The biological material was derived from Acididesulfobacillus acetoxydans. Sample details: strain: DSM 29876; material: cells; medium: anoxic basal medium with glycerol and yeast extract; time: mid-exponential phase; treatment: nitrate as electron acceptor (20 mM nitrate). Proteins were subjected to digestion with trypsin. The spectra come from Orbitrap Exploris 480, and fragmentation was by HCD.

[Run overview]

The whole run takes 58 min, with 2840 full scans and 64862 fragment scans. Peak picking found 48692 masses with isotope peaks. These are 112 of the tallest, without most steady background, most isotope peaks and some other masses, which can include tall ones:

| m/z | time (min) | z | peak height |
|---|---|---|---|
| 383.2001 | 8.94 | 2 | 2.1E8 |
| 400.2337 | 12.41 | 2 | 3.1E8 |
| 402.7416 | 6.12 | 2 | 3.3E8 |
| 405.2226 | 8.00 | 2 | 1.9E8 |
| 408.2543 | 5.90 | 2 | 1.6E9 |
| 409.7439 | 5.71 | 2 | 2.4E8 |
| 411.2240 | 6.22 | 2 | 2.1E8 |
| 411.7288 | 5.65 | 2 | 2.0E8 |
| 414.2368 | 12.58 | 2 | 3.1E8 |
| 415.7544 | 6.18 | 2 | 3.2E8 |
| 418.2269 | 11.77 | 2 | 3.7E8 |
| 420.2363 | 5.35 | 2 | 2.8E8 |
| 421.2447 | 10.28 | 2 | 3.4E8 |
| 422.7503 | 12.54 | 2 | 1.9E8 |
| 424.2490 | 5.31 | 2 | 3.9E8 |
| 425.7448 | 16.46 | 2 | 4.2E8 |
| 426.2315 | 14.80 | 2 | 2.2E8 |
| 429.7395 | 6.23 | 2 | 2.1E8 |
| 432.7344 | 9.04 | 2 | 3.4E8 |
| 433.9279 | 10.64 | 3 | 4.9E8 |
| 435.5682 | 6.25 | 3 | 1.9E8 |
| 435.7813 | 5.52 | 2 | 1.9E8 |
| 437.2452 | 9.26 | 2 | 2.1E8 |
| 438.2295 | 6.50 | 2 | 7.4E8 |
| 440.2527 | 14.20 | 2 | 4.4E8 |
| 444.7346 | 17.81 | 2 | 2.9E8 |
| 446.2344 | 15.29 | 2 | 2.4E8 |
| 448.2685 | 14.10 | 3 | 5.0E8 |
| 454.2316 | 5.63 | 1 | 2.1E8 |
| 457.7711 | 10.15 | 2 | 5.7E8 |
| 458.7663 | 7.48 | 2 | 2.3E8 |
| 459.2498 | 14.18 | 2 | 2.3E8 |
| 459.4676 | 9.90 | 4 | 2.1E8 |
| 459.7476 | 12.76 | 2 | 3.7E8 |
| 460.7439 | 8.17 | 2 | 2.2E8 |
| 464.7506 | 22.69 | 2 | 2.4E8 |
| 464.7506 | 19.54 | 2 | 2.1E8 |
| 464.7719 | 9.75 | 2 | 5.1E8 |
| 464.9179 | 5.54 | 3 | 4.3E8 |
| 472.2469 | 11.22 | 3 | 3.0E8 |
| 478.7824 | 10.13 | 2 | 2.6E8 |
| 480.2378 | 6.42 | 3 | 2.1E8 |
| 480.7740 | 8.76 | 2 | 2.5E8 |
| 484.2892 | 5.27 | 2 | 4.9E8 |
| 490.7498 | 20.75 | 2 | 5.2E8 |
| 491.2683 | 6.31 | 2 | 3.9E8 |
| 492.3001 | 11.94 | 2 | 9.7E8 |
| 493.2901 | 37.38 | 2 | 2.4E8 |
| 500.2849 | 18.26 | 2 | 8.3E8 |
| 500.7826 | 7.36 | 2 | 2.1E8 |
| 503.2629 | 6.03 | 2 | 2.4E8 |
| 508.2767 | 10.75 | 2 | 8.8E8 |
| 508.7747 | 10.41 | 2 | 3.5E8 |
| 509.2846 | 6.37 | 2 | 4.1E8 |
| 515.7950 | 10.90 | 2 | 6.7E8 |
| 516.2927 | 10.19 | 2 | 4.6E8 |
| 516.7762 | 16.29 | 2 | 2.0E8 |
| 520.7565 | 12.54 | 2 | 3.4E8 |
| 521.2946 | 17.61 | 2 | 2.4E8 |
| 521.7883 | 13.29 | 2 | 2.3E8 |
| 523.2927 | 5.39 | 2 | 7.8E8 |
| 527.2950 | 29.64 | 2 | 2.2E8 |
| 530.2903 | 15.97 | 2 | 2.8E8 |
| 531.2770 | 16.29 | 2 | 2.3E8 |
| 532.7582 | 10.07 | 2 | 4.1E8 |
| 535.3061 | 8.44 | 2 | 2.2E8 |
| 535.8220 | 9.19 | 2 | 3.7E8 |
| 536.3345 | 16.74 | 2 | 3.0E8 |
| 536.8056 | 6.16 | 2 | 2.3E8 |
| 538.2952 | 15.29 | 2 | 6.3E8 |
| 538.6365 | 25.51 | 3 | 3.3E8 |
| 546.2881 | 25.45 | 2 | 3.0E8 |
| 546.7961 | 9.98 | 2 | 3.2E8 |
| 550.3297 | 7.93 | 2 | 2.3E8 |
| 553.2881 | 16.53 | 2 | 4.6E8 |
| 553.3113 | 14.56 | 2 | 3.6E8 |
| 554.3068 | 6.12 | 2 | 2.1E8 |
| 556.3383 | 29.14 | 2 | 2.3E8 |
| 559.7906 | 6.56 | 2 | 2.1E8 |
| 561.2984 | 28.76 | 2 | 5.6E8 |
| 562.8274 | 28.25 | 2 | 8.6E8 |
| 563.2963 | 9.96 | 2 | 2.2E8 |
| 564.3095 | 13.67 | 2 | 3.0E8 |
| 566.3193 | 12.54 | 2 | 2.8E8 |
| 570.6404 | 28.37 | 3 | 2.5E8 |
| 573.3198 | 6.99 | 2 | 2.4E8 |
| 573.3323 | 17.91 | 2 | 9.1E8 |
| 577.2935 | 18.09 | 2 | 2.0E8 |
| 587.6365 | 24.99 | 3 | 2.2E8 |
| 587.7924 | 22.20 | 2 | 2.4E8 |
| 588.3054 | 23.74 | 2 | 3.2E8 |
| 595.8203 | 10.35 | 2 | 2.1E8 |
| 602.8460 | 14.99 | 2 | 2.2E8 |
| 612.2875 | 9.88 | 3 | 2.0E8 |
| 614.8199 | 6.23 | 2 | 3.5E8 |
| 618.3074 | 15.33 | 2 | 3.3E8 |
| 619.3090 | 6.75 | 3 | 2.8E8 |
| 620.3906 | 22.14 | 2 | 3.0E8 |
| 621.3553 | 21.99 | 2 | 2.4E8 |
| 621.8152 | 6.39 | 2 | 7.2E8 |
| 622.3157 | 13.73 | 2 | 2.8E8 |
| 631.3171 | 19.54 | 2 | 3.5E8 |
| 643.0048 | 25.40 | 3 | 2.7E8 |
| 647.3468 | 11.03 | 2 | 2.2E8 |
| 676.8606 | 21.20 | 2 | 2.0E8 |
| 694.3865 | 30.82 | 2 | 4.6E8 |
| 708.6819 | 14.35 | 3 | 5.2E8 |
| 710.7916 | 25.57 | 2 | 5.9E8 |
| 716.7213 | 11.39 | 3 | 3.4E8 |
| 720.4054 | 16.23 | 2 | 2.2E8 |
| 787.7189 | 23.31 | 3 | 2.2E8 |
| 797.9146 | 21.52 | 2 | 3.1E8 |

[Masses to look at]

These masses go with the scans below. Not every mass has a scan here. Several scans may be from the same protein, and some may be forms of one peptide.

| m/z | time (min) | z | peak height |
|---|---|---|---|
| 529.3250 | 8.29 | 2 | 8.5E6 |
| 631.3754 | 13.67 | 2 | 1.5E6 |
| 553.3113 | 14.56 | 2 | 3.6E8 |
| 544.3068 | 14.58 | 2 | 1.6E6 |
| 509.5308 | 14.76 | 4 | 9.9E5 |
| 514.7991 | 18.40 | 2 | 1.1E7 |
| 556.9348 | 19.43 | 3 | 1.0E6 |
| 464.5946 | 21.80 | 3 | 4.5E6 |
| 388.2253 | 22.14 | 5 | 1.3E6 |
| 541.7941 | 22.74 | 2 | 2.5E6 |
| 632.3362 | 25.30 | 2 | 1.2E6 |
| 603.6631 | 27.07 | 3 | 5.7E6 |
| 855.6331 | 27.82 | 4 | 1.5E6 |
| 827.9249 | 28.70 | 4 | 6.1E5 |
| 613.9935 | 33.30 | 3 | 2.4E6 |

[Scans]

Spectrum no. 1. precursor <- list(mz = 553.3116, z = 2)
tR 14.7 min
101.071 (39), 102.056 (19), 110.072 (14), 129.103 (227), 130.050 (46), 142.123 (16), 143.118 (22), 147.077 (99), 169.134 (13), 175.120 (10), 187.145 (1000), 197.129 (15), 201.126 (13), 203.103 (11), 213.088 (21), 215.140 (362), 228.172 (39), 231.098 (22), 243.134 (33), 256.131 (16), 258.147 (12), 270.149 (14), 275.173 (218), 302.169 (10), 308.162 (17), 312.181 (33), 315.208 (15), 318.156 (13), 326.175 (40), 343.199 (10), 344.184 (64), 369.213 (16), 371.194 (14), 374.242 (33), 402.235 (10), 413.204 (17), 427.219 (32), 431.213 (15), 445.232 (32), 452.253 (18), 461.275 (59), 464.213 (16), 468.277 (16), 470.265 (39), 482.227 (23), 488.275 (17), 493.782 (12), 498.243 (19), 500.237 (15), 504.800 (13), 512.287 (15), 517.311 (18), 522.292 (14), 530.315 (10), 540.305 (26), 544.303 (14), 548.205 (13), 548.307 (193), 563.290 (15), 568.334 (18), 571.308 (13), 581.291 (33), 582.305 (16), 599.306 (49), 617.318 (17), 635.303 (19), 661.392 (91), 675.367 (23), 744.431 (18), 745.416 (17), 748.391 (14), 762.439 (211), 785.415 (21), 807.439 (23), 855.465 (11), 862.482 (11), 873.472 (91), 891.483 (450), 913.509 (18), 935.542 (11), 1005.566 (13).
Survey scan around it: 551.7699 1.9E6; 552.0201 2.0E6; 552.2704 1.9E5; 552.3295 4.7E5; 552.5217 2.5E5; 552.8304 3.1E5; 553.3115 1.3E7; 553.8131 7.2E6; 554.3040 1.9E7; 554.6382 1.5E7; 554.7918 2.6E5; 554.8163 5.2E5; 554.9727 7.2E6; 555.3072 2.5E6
Peak annotations: 147.077 = y1 +Q | 275.173 = y2 +K | 374.242 = y3 +V | 461.275 = y4 +S | 548.307 = y5 +S | 661.392 = y6 +L | 762.439 = y7 +T | 891.483 = y8 +E | 215.140 = b2 +TL | 344.184 = b3 +E | 445.232 = b4 +T | 130.050 = y1-NH3 | 258.147 = y2-NH3 | 744.431 = y7-H2O | 745.416 = y7-NH3 | 873.472 = y8-H2O | 493.782 = y9-H2O^2 | 197.129 = b2-H2O | 326.175 = b3-H2O | 427.219 = b4-H2O | 540.305 = b5-H2O | 187.145 = a2 | 544.303 = parent-H2O^2 | 203.103 = internal ET-CO | 213.088 = internal ET-H2O | 228.172 = internal VK | 231.098 = internal ET | 243.134 = internal LE | 402.235 = internal SSVK | 431.213 = internal ETLS | 101.071 = immonium Q | 102.056 = immonium E
Proposed peptide: TLETLSSVKQ
Confidence: confident
Not ruled out: none in contention
Looks chimeric with: SLREDALKLHADHR (3+, m/z 554.30): 175.120 = y1 | 201.126 = b2 | 312.181 = y2 | 498.243 = y4 | 635.303 = y5 | 748.391 = y6 | 785.415 = b7

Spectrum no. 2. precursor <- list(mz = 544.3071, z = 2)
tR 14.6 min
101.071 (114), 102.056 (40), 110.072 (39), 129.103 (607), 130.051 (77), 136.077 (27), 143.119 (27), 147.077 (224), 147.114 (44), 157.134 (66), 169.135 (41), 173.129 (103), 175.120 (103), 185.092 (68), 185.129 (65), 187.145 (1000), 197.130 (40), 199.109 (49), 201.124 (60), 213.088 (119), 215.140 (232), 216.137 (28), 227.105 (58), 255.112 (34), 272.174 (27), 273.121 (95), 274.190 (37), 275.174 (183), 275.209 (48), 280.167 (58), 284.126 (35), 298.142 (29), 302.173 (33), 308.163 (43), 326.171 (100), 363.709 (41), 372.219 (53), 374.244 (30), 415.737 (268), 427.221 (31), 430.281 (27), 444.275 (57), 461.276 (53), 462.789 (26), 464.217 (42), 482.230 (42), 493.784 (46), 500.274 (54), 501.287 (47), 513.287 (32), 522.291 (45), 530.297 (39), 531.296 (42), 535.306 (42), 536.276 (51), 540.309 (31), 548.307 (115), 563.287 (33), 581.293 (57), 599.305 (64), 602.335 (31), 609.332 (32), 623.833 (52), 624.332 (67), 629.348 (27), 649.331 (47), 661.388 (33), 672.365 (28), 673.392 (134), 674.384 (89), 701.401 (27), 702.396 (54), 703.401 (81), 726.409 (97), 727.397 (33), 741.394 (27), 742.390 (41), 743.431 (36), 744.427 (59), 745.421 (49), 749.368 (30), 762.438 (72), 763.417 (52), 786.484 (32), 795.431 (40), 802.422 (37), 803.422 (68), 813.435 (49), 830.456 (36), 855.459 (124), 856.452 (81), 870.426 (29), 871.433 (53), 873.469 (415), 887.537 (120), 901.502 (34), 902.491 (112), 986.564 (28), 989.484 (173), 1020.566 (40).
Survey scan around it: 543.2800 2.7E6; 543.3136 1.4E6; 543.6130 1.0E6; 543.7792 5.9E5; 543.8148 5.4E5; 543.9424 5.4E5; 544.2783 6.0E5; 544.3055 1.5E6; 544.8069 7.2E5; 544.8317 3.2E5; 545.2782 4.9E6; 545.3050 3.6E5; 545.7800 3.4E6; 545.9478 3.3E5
Compared with scan 1, the neutral mass is about 18.01 Da lighter. Recurring here: that scan's b2, y1, y2, y3, y4, y5, y6 and y7. Moved by the same mass: scan 1's b3 to 326.171, b4 to 427.221, y8 to 873.469.
Peak annotations: 147.077 = y1 +Q | 275.174 = y2 +K | 374.244 = y3 +V | 461.276 = y4 +S | 548.307 = y5 +S | 661.388 = y6 +L | 762.438 = y7 +T | 873.469 = y8 +E[Dehydrated] | 986.564 = y9 +L | 493.784 = y9^2 | 215.140 = b2 +TL | 326.171 = b3 +E[Dehydrated] | 427.221 = b4 +T | 540.309 = b5 +L | 813.435 = b8 +SSV | 130.051 = y1-NH3 | 530.297 = y5-H2O | 744.427 = y7-H2O | 745.421 = y7-NH3 | 855.459 = y8-H2O | 856.452 = y8-NH3 | 197.130 = b2-H2O | 308.163 = b3-H2O | 522.291 = b5-H2O | 609.332 = b6-H2O | 795.431 = b8-H2O | 187.145 = a2 | 535.306 = parent-H2O^2 | 173.129 = internal LS-CO | 185.092 = internal E[Dehydrated]T-CO | 201.124 = internal LS | 213.088 = internal E[Dehydrated]T | 302.173 = internal TLS | 101.071 = immonium Q
Proposed peptide: TLE[Dehydrated]TLSSVKQ
Confidence: fairly confident
Not ruled out: TLET[Dehydrated]LSSVKQ (doubtful)
The fragments leave the site open.

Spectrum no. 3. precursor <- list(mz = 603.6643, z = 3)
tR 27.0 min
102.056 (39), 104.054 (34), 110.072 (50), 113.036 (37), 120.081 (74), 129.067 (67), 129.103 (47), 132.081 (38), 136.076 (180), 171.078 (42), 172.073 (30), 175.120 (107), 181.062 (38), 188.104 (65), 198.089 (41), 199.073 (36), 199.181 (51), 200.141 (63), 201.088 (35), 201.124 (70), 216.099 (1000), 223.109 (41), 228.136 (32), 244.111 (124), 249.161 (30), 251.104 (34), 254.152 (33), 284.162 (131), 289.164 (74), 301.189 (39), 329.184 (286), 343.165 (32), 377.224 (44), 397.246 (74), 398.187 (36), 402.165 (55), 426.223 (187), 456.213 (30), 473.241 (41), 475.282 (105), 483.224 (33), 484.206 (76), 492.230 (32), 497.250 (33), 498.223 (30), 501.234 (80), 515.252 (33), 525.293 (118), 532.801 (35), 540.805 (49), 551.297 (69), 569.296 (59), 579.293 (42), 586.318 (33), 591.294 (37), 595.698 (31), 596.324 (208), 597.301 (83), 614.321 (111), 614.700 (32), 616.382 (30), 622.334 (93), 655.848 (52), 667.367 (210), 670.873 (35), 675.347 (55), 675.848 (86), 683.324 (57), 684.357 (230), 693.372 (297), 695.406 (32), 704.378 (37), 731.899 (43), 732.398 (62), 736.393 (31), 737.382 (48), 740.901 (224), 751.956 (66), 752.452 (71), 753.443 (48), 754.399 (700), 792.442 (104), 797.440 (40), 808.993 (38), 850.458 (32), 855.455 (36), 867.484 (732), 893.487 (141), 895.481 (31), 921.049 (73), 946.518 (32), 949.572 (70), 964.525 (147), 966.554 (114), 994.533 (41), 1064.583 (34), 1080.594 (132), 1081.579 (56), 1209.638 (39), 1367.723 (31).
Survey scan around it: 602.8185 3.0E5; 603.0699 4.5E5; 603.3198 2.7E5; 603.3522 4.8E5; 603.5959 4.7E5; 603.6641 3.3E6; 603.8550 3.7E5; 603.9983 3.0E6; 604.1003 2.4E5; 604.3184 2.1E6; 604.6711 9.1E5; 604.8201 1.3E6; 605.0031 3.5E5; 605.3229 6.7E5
Peak annotations: 175.120 = y1 +R | 289.164 = y2 +N | 426.223 = y3 +H | 525.293 = y4 +V | 596.324 = y5 +A | 667.367 = y6 +A | 754.399 = y7 +S | 867.484 = y8 +L | 966.554 = y9 +V | 1080.594 = y10 +N | 540.805 = y10^2 | 1209.638 = y11 +E | 655.848 = y12^2 +T | 1367.723 = y13 +G | 684.357 = y13^2 | 740.901 = y14^2 +L | 797.440 = y15^2 +I | 216.099 = b2 +TN | 329.184 = b3 +I | 736.393 = y7-H2O | 850.458 = y8-NH3 | 675.347 = y13-H2O^2 | 675.848 = y13-NH3^2 | 731.899 = y14-H2O^2 | 198.089 = b2-H2O | 199.073 = b2-NH3 | 188.104 = a2 | 301.189 = a3 | 200.141 = internal NI-CO | 201.124 = internal LS | 228.136 = internal NI | 343.165 = internal ENV | 402.165 = internal GTEN | 102.056 = immonium E | 110.072 = immonium H | 732.398 = y14-H2O^2 iso1
Proposed peptide: TNILGTENVLSAAVHNR
Confidence: confident
Not ruled out: none in contention
Looks chimeric with: GWATVAAFQTR (2+, m/z 604.32): 244.111 = b2 | 551.297 = y4 | 622.334 = y5 | 693.372 = y6 | 792.442 = y7 | 893.487 = y8 | 964.525 = y9

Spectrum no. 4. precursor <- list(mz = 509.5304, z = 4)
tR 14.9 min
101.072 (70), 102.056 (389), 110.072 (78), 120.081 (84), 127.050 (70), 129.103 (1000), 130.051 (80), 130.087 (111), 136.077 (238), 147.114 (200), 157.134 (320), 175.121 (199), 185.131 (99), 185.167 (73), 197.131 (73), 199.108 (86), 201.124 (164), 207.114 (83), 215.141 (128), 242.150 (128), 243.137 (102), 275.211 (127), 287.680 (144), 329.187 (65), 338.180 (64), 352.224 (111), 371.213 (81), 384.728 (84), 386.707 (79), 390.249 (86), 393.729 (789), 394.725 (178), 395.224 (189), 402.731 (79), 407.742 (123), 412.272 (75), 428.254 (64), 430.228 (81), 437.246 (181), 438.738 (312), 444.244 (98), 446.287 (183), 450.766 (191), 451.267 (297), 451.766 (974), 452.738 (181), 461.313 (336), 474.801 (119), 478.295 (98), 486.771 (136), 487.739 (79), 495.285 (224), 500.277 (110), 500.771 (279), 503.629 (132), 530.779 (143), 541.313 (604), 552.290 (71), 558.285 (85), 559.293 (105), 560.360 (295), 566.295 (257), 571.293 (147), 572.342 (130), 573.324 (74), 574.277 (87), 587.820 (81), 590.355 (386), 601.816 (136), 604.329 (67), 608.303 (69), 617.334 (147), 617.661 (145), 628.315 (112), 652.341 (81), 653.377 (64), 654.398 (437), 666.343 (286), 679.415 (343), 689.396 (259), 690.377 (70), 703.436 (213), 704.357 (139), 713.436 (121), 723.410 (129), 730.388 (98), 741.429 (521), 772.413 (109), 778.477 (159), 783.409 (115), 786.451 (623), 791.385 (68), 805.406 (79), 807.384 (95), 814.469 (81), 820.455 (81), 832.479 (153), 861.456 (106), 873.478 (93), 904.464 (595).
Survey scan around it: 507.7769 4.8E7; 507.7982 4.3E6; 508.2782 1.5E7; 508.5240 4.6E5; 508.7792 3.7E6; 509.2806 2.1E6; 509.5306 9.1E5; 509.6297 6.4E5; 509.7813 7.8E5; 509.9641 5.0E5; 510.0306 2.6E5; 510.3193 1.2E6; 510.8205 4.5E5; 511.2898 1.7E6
Peak annotations: none made
Proposed peptide: unidentified

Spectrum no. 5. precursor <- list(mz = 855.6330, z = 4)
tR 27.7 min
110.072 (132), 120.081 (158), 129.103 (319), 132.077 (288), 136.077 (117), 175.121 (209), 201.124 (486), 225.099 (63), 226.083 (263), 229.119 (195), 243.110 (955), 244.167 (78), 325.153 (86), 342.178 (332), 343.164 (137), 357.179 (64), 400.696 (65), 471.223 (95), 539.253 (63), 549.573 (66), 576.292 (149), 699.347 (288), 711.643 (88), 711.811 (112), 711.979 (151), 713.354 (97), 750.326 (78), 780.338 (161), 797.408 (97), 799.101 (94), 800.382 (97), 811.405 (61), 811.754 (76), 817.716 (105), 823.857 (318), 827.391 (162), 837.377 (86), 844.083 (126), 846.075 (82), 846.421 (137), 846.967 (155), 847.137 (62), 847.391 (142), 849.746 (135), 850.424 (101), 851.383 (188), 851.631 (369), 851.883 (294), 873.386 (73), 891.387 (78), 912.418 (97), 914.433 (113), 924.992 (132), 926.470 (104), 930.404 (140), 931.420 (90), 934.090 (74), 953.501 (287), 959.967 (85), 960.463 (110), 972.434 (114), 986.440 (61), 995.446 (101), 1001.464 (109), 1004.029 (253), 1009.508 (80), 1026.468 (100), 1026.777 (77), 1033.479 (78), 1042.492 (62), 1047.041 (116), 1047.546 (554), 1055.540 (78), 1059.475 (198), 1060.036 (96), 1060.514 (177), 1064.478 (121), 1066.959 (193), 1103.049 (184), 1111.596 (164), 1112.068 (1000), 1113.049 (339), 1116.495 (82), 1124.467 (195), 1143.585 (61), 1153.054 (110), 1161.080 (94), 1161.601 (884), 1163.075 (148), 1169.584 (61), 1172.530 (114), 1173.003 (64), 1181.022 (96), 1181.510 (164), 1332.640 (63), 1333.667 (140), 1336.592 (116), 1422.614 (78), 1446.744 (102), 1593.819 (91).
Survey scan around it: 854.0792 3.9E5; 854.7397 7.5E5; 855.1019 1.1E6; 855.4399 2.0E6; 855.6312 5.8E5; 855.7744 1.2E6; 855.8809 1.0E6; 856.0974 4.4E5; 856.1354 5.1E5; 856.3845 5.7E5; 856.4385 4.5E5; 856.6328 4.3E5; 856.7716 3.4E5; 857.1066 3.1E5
Peak annotations: 175.121 = y1 +R | 576.292 = y4 +NTW | 713.354 = y5 +H | 357.179 = y5^2 | 800.382 = y6 +S | 400.696 = y6^2 | 914.433 = y7 +N | 539.253 = y8^2 +Y | 1422.614 = y11 +SEE | 711.811 = y11^2 | 780.338 = y12^2 +H | 823.857 = y13^2 +S | 549.573 = y13^3 | 873.386 = y14^2 +V | 930.404 = y15^2 +N | 1066.959 = y18^2 +GSE | 711.643 = y18^3 | 1124.467 = y19^2 +D | 1181.022 = y20^2 +L | 1026.468 = y25^3 | 1064.478 = y26^3 +N | 229.119 = b2 +DL | 343.164 = b3 +N | 912.418 = b7 | 1059.475 = b8 +F | 325.153 = b3-H2O | 201.124 = a2 | 851.383 = parent-NH3^4 | 110.072 = immonium H | 120.081 = immonium F | 136.077 = immonium Y | 711.979 = y18^3 iso1 | 851.631 = parent-NH3^4 iso1 | 851.883 = parent-NH3^4 iso2
Proposed peptide: DLNYDKYFLDGSENVSHSEEYNSHNTWR
Confidence: confident
Not ruled out: none in contention
Looks chimeric with: NQVESTGGVVFLYDKVQPNPTDR (3+, m/z 855.11): 243.110 = b2 | 342.178 = b3 | 471.223 = b4 | 699.347 = y6 | 926.470 = y8

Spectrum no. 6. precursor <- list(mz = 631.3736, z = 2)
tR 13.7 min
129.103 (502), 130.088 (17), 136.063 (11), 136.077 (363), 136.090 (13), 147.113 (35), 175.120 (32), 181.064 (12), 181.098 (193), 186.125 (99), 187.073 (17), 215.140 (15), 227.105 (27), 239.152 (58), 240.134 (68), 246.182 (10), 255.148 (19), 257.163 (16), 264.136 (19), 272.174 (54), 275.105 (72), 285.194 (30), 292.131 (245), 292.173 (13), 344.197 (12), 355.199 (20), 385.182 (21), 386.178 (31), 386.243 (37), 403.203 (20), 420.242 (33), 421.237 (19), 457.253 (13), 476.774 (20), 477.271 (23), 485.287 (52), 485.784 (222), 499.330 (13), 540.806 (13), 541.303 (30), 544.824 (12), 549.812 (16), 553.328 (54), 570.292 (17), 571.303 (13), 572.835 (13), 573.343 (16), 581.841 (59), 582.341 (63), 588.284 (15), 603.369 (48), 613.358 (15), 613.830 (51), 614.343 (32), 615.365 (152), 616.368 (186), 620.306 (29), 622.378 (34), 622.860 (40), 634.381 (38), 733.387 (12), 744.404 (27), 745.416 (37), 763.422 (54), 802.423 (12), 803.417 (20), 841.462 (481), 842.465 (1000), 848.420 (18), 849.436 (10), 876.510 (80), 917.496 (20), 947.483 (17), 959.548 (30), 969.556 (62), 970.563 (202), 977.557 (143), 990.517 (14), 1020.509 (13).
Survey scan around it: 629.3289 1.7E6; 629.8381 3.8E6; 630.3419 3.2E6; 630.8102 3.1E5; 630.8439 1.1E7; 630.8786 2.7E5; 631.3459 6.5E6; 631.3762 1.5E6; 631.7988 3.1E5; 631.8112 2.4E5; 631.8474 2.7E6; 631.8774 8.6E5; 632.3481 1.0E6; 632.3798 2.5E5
Peak annotations: 147.113 = y1 +K | 246.182 = y2 +V | 420.242 = y4 +SS | 634.381 = y6 +TL | 763.422 = y7 +E | 876.510 = y8 +L | 977.557 = y9 +T | 553.328 = y10^2 +K | 581.841 = y11^2 +G | 285.194 = b3 +VGK | 386.243 = b4 +T | 499.330 = b5 +L | 130.088 = y1-NH3 | 616.368 = y6-H2O | 745.416 = y7-H2O | 959.548 = y9-H2O | 544.824 = y10-NH3^2 | 572.835 = y11-H2O^2 | 549.812 = b11-NH3^2 | 129.103 = a2 | 622.378 = parent-H2O^2 | 622.860 = parent-NH3^2 | 582.341 = y11^2 iso1
Proposed peptide: VGKTLETLSSVK
Confidence: confident
Not ruled out: none in contention
Looks chimeric with: YQKPEPFVPR (2+, m/z 630.84): 175.120 = y1 | 272.174 = y2 | 292.131 = b2 | 615.365 = y5 | 744.404 = y6 | 841.462 = y7 | 969.556 = y8

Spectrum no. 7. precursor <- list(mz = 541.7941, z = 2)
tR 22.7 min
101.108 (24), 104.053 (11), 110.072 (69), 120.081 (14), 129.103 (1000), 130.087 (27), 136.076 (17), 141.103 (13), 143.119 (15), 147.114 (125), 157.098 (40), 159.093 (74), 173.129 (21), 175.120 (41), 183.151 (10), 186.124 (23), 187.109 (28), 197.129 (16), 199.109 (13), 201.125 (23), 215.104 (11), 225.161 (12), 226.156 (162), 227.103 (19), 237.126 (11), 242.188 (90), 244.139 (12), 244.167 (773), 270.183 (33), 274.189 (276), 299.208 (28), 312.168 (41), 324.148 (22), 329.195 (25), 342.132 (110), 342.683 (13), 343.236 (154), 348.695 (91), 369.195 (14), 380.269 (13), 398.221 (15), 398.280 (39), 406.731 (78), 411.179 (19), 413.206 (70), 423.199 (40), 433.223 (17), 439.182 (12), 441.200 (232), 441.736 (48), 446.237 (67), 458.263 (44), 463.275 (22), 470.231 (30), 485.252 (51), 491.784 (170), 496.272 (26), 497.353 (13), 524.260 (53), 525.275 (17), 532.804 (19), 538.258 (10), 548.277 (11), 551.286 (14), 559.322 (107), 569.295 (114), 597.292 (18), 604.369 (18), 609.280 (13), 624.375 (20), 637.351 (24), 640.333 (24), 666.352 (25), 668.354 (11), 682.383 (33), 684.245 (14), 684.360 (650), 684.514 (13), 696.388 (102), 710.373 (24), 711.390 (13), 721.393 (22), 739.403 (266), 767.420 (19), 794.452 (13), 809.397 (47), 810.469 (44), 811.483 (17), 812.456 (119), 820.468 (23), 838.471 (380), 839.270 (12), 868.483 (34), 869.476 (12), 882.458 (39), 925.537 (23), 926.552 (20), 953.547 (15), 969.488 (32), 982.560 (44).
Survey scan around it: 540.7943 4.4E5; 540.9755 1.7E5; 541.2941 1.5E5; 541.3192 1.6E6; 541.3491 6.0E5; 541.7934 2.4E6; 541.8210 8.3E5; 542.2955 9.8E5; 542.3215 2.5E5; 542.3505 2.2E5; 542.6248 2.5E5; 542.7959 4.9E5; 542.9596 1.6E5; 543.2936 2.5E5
Peak annotations: 175.120 = y1 +R | 274.189 = y2 +V | 446.237 = y4 +GD | 559.322 = y5 +I | 696.388 = y6 +H | 348.695 = y6^2 | 882.458 = y7 +W | 441.736 = y7^2 | 969.488 = y8 +S | 485.252 = y8^2 | 201.125 = b2 +IS | 524.260 = b4 +WH | 637.351 = b5 +I | 809.397 = b7 +GD | 433.223 = y7-NH3^2 | 369.195 = b3-H2O | 173.129 = a2 | 496.272 = a4 | 110.072 = immonium H | 159.093 = immonium W
Proposed peptide: ISWHIGDVR
Confidence: confident
Not ruled out: none in contention

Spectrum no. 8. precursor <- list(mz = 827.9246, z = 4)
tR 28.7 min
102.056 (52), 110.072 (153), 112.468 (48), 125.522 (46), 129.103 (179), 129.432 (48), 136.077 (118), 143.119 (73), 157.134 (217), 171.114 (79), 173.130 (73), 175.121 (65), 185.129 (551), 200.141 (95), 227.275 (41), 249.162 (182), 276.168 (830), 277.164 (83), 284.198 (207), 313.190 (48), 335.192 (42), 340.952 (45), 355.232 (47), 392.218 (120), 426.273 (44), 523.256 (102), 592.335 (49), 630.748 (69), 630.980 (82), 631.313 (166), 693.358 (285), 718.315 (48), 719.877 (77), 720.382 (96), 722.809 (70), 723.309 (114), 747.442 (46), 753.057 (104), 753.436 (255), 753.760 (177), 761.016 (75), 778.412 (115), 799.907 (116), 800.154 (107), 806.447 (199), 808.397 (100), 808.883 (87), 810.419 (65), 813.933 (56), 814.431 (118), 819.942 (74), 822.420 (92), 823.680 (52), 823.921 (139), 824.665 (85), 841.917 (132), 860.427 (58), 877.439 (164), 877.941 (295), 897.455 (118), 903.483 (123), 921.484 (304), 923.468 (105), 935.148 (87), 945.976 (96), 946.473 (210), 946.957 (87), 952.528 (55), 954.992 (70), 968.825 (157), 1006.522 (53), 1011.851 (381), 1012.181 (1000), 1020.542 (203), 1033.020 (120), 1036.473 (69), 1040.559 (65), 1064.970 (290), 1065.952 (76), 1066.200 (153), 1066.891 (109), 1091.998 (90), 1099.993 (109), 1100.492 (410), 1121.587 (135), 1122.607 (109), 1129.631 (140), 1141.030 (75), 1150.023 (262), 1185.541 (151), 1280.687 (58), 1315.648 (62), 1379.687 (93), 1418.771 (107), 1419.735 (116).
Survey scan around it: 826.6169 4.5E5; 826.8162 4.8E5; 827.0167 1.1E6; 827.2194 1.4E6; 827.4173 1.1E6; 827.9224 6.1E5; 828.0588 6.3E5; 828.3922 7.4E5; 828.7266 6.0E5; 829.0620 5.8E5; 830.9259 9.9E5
Peak annotations: 175.121 = y1 +R | 276.168 = y2 +T | 719.877 = y12^2 | 841.917 = y14^2 +ED | 877.439 = y15^2 +A | 945.976 = y16^2 +H | 630.980 = y16^3 | 1418.771 = b12 | 778.412 = b13^2 +H | 813.933 = b14^2 +A | 1011.851 = b26^3 | 249.162 = a2 | 823.680 = parent-NH3^4 | 102.056 = immonium E | 110.072 = immonium H | 136.077 = immonium Y | 631.313 = y16^3 iso1 | 720.382 = y12^2 iso1 | 877.941 = y15^2 iso1 | 946.473 = y16^2 iso1 | 1012.181 = b26^3 iso1
Proposed peptide: LYETLLTREEAVHAEDLGQYYRVPADTR
Confidence: tentative
Not ruled out: none in contention

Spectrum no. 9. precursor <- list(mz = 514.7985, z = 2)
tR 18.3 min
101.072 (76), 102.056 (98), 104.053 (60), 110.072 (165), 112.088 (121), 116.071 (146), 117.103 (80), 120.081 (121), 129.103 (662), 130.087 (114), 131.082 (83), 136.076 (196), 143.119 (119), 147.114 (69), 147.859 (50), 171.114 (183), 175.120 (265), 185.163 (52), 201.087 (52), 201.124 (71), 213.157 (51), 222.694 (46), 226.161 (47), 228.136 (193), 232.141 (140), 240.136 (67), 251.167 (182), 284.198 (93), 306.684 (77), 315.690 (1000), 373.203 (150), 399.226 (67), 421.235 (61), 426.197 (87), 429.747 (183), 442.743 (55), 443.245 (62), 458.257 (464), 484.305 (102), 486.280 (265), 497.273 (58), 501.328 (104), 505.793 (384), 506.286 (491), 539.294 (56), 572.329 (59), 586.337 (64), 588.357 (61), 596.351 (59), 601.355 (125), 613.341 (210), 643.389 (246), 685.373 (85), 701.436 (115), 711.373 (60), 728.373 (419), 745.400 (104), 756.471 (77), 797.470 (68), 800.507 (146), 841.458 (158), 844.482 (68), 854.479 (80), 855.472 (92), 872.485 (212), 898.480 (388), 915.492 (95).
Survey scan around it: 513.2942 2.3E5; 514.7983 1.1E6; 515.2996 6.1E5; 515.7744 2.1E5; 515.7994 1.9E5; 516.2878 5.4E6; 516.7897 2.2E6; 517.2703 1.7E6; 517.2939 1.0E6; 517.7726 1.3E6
Peak annotations: 175.120 = y1 +R | 232.141 = y2 +G | 501.328 = y4 +LR | 251.167 = y4^2 | 315.690 = y5^2 +E | 745.400 = y6 +D | 373.203 = y6^2 | 429.747 = y7^2 +L | 458.257 = y8^2 +G | 171.114 = b2 +LG | 284.198 = b3 +L | 399.226 = b4 +D | 854.479 = b8 | 484.305 = y4-NH3 | 613.341 = y5-NH3 | 306.684 = y5-H2O^2 | 728.373 = y6-NH3 | 841.458 = y7-NH3 | 421.235 = y7-NH3^2 | 898.480 = y8-NH3 | 143.119 = a2 | 505.793 = parent-H2O^2 | 506.286 = parent-NH3^2 | 102.056 = immonium E | 112.088 = immonium R-NH3
Proposed peptide: LGLDELRGR
Confidence: confident
Not ruled out: none in contention

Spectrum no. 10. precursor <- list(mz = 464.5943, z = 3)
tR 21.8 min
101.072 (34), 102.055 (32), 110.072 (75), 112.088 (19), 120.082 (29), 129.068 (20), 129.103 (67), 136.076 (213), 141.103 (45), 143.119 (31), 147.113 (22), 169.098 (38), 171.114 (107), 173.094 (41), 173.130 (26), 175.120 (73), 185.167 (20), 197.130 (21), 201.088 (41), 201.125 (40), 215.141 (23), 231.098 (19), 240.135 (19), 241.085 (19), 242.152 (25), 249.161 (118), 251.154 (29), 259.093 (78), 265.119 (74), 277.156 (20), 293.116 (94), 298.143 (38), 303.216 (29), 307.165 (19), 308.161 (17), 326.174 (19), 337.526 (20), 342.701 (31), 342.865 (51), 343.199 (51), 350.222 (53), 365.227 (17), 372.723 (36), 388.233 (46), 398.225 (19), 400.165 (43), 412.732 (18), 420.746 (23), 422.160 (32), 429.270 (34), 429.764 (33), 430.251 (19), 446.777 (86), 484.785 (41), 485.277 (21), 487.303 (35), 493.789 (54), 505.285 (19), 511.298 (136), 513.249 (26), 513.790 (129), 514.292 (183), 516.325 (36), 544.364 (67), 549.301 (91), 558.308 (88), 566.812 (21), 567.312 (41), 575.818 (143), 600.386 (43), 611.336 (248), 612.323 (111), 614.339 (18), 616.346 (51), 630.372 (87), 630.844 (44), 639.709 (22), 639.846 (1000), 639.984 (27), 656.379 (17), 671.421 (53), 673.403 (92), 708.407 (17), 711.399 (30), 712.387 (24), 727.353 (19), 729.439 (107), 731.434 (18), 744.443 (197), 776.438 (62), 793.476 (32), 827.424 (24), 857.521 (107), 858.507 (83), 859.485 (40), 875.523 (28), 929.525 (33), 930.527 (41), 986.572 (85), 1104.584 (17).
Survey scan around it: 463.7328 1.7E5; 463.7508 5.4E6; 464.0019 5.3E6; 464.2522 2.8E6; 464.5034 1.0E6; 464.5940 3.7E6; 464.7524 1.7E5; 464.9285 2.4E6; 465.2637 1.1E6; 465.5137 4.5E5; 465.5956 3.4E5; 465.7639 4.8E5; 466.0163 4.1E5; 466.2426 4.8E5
Peak annotations: 147.113 = y1 +K | 303.216 = y2 +R | 544.364 = y4 +QL | 673.403 = y5 +E | 744.443 = y6 +A | 372.723 = y6^2 | 857.521 = y7 +I | 429.270 = y7^2 | 986.572 = y8 +E | 493.789 = y8^2 | 558.308 = y9^2 +E | 639.846 = y10^2 +Y | 277.156 = b2 +IY | 129.103 = y1-H2O | 656.379 = y5-NH3 | 420.746 = y7-NH3^2 | 484.785 = y8-H2O^2 | 485.277 = y8-NH3^2 | 549.301 = y9-H2O^2 | 630.844 = y10-H2O^2 | 249.161 = a2 | 422.160 = internal YEE | 101.072 = immonium Q | 102.055 = immonium E | 112.088 = immonium R-NH3 | 136.076 = immonium Y
Proposed peptide: IYEEIAEQLRK
Confidence: confident
Not ruled out: none in contention
Looks chimeric with: VIHFDVDPAEVNKNVR (4+, m/z 463.75): 175.120 = y1 | 350.222 = b3 | 388.233 = y3 | 516.325 = y4 | 630.372 = y5 | 729.439 = y6 | 929.525 = y8

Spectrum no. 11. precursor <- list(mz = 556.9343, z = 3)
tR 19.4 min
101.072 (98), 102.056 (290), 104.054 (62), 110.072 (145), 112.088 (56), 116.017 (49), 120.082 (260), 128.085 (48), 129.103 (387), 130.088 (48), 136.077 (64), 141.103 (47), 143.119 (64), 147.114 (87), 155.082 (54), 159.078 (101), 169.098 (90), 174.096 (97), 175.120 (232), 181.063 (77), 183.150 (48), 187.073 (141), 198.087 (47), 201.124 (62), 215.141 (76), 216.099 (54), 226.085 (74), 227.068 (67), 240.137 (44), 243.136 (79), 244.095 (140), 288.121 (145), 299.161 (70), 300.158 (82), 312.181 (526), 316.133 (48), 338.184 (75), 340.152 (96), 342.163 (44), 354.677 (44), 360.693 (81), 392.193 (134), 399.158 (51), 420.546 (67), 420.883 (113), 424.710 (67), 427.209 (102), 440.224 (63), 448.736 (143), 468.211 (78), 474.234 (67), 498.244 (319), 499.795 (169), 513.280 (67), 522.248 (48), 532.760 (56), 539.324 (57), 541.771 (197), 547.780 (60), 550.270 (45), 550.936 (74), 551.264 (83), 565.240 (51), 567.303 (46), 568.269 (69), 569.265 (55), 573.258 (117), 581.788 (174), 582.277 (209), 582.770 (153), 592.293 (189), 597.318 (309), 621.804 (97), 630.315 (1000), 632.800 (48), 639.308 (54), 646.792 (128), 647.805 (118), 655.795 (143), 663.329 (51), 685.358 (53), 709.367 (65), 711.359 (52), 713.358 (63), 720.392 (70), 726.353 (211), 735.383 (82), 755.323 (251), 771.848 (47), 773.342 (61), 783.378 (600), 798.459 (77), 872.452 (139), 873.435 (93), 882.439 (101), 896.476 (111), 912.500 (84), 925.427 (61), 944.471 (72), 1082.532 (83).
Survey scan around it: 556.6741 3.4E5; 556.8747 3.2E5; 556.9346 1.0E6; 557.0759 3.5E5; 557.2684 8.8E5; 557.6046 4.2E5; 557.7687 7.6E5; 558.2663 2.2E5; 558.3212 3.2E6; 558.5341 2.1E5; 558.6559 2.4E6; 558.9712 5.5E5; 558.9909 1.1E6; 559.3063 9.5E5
Peak annotations: 175.120 = y1 +R | 312.181 = y2 +H | 427.209 = y3 +D | 498.244 = y4 +A | 597.318 = y5 +V | 299.161 = y5^2 | 726.353 = y6 +E | 783.378 = y7 +G | 392.193 = y7^2 | 896.476 = y8 +L | 448.736 = y8^2 | 1082.532 = y10 +GE | 541.771 = y10^2 | 592.293 = y11^2 +T | 713.358 = y13^2 +LE | 244.095 = b2 +QD | 773.342 = b7 | 354.677 = y6-H2O^2 | 440.224 = y8-NH3^2 | 532.760 = y10-H2O^2 | 647.805 = y12-H2O^2 | 226.085 = b2-H2O | 227.068 = b2-NH3 | 340.152 = b3-NH3 | 468.211 = b4-H2O | 569.265 = b5-H2O | 755.323 = b7-H2O | 925.427 = b9-H2O | 101.072 = a1 | 216.099 = a2 | 550.936 = parent-H2O^3 | 551.264 = parent-NH3^3 | 159.078 = internal TG | 187.073 = internal GE | 215.141 = internal LE-CO | 243.136 = internal LE | 288.121 = internal ETG | 300.158 = internal GEL | 102.056 = immonium E | 110.072 = immonium H | 112.088 = immonium R-NH3
Proposed peptide: QDLETGELGEVADHR
Confidence: confident
Not ruled out: none in contention

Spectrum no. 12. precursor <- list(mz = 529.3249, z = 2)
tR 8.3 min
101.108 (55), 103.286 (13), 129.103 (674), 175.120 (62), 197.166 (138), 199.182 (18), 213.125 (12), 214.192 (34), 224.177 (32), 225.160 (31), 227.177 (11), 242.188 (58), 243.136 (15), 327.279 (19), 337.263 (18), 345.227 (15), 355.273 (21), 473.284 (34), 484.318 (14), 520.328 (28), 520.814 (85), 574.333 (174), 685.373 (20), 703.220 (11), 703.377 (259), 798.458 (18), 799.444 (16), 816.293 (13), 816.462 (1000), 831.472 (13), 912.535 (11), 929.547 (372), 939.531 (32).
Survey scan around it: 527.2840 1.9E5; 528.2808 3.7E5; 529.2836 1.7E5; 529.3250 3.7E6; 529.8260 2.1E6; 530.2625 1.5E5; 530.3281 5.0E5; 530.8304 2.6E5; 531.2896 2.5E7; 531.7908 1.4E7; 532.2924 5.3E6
Peak annotations: 175.120 = y1 +R | 345.227 = y3 +AV | 473.284 = y4 +Q | 574.333 = y5 +T | 703.377 = y6 +E | 816.462 = y7 +L | 929.547 = y8 +I | 242.188 = b2 +KI | 355.273 = b3 +L | 484.318 = b4 +E | 685.373 = y6-H2O | 798.458 = y7-H2O | 224.177 = b2-H2O | 225.160 = b2-NH3 | 337.263 = b3-H2O | 101.108 = a1 | 214.192 = a2 | 327.279 = a3 | 520.814 = parent-NH3^2 | 199.182 = internal IL-CO | 227.177 = internal IL | 243.136 = internal LE
Proposed peptide: KILETQAVR
Confidence: confident
Not ruled out: none in contention

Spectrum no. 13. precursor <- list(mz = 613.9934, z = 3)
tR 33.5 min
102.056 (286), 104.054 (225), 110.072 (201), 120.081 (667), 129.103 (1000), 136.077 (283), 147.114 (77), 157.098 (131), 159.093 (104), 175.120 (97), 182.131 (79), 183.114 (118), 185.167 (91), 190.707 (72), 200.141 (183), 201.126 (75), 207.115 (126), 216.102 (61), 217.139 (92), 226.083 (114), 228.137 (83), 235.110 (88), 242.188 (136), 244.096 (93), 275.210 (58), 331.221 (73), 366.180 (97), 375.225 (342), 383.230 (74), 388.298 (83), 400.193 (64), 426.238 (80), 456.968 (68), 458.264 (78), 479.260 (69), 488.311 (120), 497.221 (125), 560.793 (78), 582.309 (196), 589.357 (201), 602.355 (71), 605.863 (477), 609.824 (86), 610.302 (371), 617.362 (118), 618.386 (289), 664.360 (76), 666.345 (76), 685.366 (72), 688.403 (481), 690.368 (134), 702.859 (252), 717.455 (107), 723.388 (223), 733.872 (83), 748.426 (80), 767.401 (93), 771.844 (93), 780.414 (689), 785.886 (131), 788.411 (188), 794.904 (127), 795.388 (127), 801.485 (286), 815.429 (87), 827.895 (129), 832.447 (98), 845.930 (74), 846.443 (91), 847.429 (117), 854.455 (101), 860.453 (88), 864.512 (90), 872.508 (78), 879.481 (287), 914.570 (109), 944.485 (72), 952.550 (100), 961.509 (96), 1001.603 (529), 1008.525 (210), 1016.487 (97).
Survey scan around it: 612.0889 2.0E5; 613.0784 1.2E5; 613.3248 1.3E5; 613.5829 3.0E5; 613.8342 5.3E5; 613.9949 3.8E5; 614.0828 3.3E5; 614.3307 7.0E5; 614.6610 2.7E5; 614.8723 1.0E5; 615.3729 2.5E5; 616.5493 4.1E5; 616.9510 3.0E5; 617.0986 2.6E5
Peak annotations: 375.225 = y3 +KDL | 488.311 = y4 +L | 589.357 = y5 +T | 832.447 = y7 +NE | 497.221 = b4 | 610.302 = b5 +L | 723.388 = b6 +I | 780.414 = b7 +G | 879.481 = b8 +V | 1008.525 = b9 +E | 846.443 = y15-NH3^2 | 788.411 = b14-H2O^2 | 845.930 = b15-H2O^2 | 217.139 = a2 | 582.309 = a5 | 366.180 = internal LDH | 458.264 = internal TLKD | 479.260 = internal LDHL | 102.056 = immonium E | 104.054 = immonium M | 110.072 = immonium H
Proposed peptide: MLDHLIGVENETLKDL
Confidence: confident
Not ruled out: none in contention
Looks chimeric with: QVSLLALESIR (2+, m/z 614.87): 175.120 = y1 | 228.137 = b2 | 617.362 = y5 | 688.403 = y6 | 801.485 = y7 | 914.570 = y8 | 1001.603 = y9

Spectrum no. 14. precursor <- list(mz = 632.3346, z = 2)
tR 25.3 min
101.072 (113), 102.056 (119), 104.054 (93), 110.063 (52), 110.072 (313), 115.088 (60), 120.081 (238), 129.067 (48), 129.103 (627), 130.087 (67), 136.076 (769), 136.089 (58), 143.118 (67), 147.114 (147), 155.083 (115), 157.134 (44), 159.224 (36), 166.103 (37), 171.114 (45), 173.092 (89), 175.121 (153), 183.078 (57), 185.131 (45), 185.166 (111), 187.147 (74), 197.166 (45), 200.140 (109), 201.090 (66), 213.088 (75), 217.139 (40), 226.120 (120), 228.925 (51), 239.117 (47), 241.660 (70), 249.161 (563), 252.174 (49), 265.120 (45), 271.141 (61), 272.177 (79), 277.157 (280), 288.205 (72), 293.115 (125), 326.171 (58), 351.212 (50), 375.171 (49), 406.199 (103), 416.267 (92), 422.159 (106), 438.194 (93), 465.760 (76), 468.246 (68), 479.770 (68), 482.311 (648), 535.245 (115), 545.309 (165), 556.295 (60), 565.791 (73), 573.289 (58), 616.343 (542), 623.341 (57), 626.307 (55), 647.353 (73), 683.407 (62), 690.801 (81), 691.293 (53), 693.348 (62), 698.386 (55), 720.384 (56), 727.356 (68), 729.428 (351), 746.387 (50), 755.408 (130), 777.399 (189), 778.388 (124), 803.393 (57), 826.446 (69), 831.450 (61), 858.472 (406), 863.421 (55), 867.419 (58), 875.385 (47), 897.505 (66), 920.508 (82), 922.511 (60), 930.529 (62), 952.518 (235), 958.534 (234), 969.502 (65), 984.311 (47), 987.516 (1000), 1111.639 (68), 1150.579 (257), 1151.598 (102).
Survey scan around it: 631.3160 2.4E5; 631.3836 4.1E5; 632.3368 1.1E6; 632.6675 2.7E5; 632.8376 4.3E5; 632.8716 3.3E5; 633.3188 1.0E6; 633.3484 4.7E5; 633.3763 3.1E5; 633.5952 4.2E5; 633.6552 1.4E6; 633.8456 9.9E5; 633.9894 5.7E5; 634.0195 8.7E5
Compared with scan 10, the neutral mass is about 128.11 Da lighter. The peaks in common include scan 10's b2. Shifted by that mass: that scan's y4 to 416.267 (y3 here), y5 to 545.309 (y4 here), y6 to 616.343 (y5 here), y7 to 729.428 (y6 here), y8 to 858.472 (y7 here).
Peak annotations: 175.121 = y1 +R | 288.205 = y2 +L | 416.267 = y3 +Q | 545.309 = y4 +E | 616.343 = y5 +A | 729.428 = y6 +I | 858.472 = y7 +E | 987.516 = y8 +E | 1150.579 = y9 +Y | 277.157 = b2 +IY | 406.199 = b3 +E | 535.245 = b4 +E | 969.502 = y8-H2O | 249.161 = a2 | 422.159 = internal YEE | 101.072 = immonium Q | 102.056 = immonium E | 136.076 = immonium Y
Proposed peptide: IYEEIAEQLR
Confidence: confident
Not ruled out: none in contention

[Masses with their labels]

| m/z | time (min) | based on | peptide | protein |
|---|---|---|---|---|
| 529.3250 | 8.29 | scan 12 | KILETQAVR | GntR bacterial regulatory protein HTH signature (A0A8S0WGP5) |
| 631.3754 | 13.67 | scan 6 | VGKTLETLSSVK | Sulfite reductase (NADPH) (A0A8S0VWS6) |
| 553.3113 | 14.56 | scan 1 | TLETLSSVKQ | Sulfite reductase (NADPH) (A0A8S0VWS6) |
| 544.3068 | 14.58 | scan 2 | TLE[Dehydrated]TLSSVKQ (site uncertain) | Sulfite reductase (NADPH) (A0A8S0VWS6) |
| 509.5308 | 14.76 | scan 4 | unlabelled | - |
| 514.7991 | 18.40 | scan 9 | LGLDELRGR | Sulfite reductase (NADPH) (A0A8S0VWS6) |
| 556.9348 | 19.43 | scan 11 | QDLETGELGEVADHR | GntR bacterial regulatory protein HTH signature (A0A8S0WGP5) |
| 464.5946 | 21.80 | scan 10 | IYEEIAEQLRK | GntR bacterial regulatory protein HTH signature (A0A8S0WGP5) |
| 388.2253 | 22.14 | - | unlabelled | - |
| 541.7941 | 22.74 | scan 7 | ISWHIGDVR | UDP-glucose 4-epimerase (A0A8S0VYL3) |
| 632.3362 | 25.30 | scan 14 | IYEEIAEQLR | GntR bacterial regulatory protein HTH signature (A0A8S0WGP5) |
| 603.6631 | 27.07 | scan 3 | TNILGTENVLSAAVHNR | UDP-glucose 4-epimerase (A0A8S0VYL3) |
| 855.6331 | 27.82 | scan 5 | DLNYDKYFLDGSENVSHSEEYNSHNTWR | UDP-glucose 4-epimerase (A0A8S0VYL3) |
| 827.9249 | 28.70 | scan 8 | LYETLLTREEAVHAEDLGQYYRVPADTR (uncertain) | UDP-glucose 4-epimerase (A0A8S0VYL3), if the peptide is right |
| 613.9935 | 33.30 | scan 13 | MLDHLIGVENETLKDL | GntR bacterial regulatory protein HTH signature (A0A8S0WGP5) |

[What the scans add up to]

- Scans 1, 2, 6 and 9: 3 peptides of Sulfite reductase (NADPH) (DEACI_1836, A0A8S0VWS6). These scans cover residues 279-300 of its 300 residues.
- Scans 3, 5 and 7: 3 peptides of UDP-glucose 4-epimerase (DEACI_2085, A0A8S0VYL3). These scans cover residues 54-62, 99-115 and 287-314 of its 337 residues. Scan 8 may belong here too.
- Scans 10, 11, 12, 13 and 14: 5 peptides of GntR bacterial regulatory protein HTH signature (DEACI_2580, A0A8S0WGP5). These scans cover residues 14-24, 108-116, 139-153 and 222-237 of its 237 residues.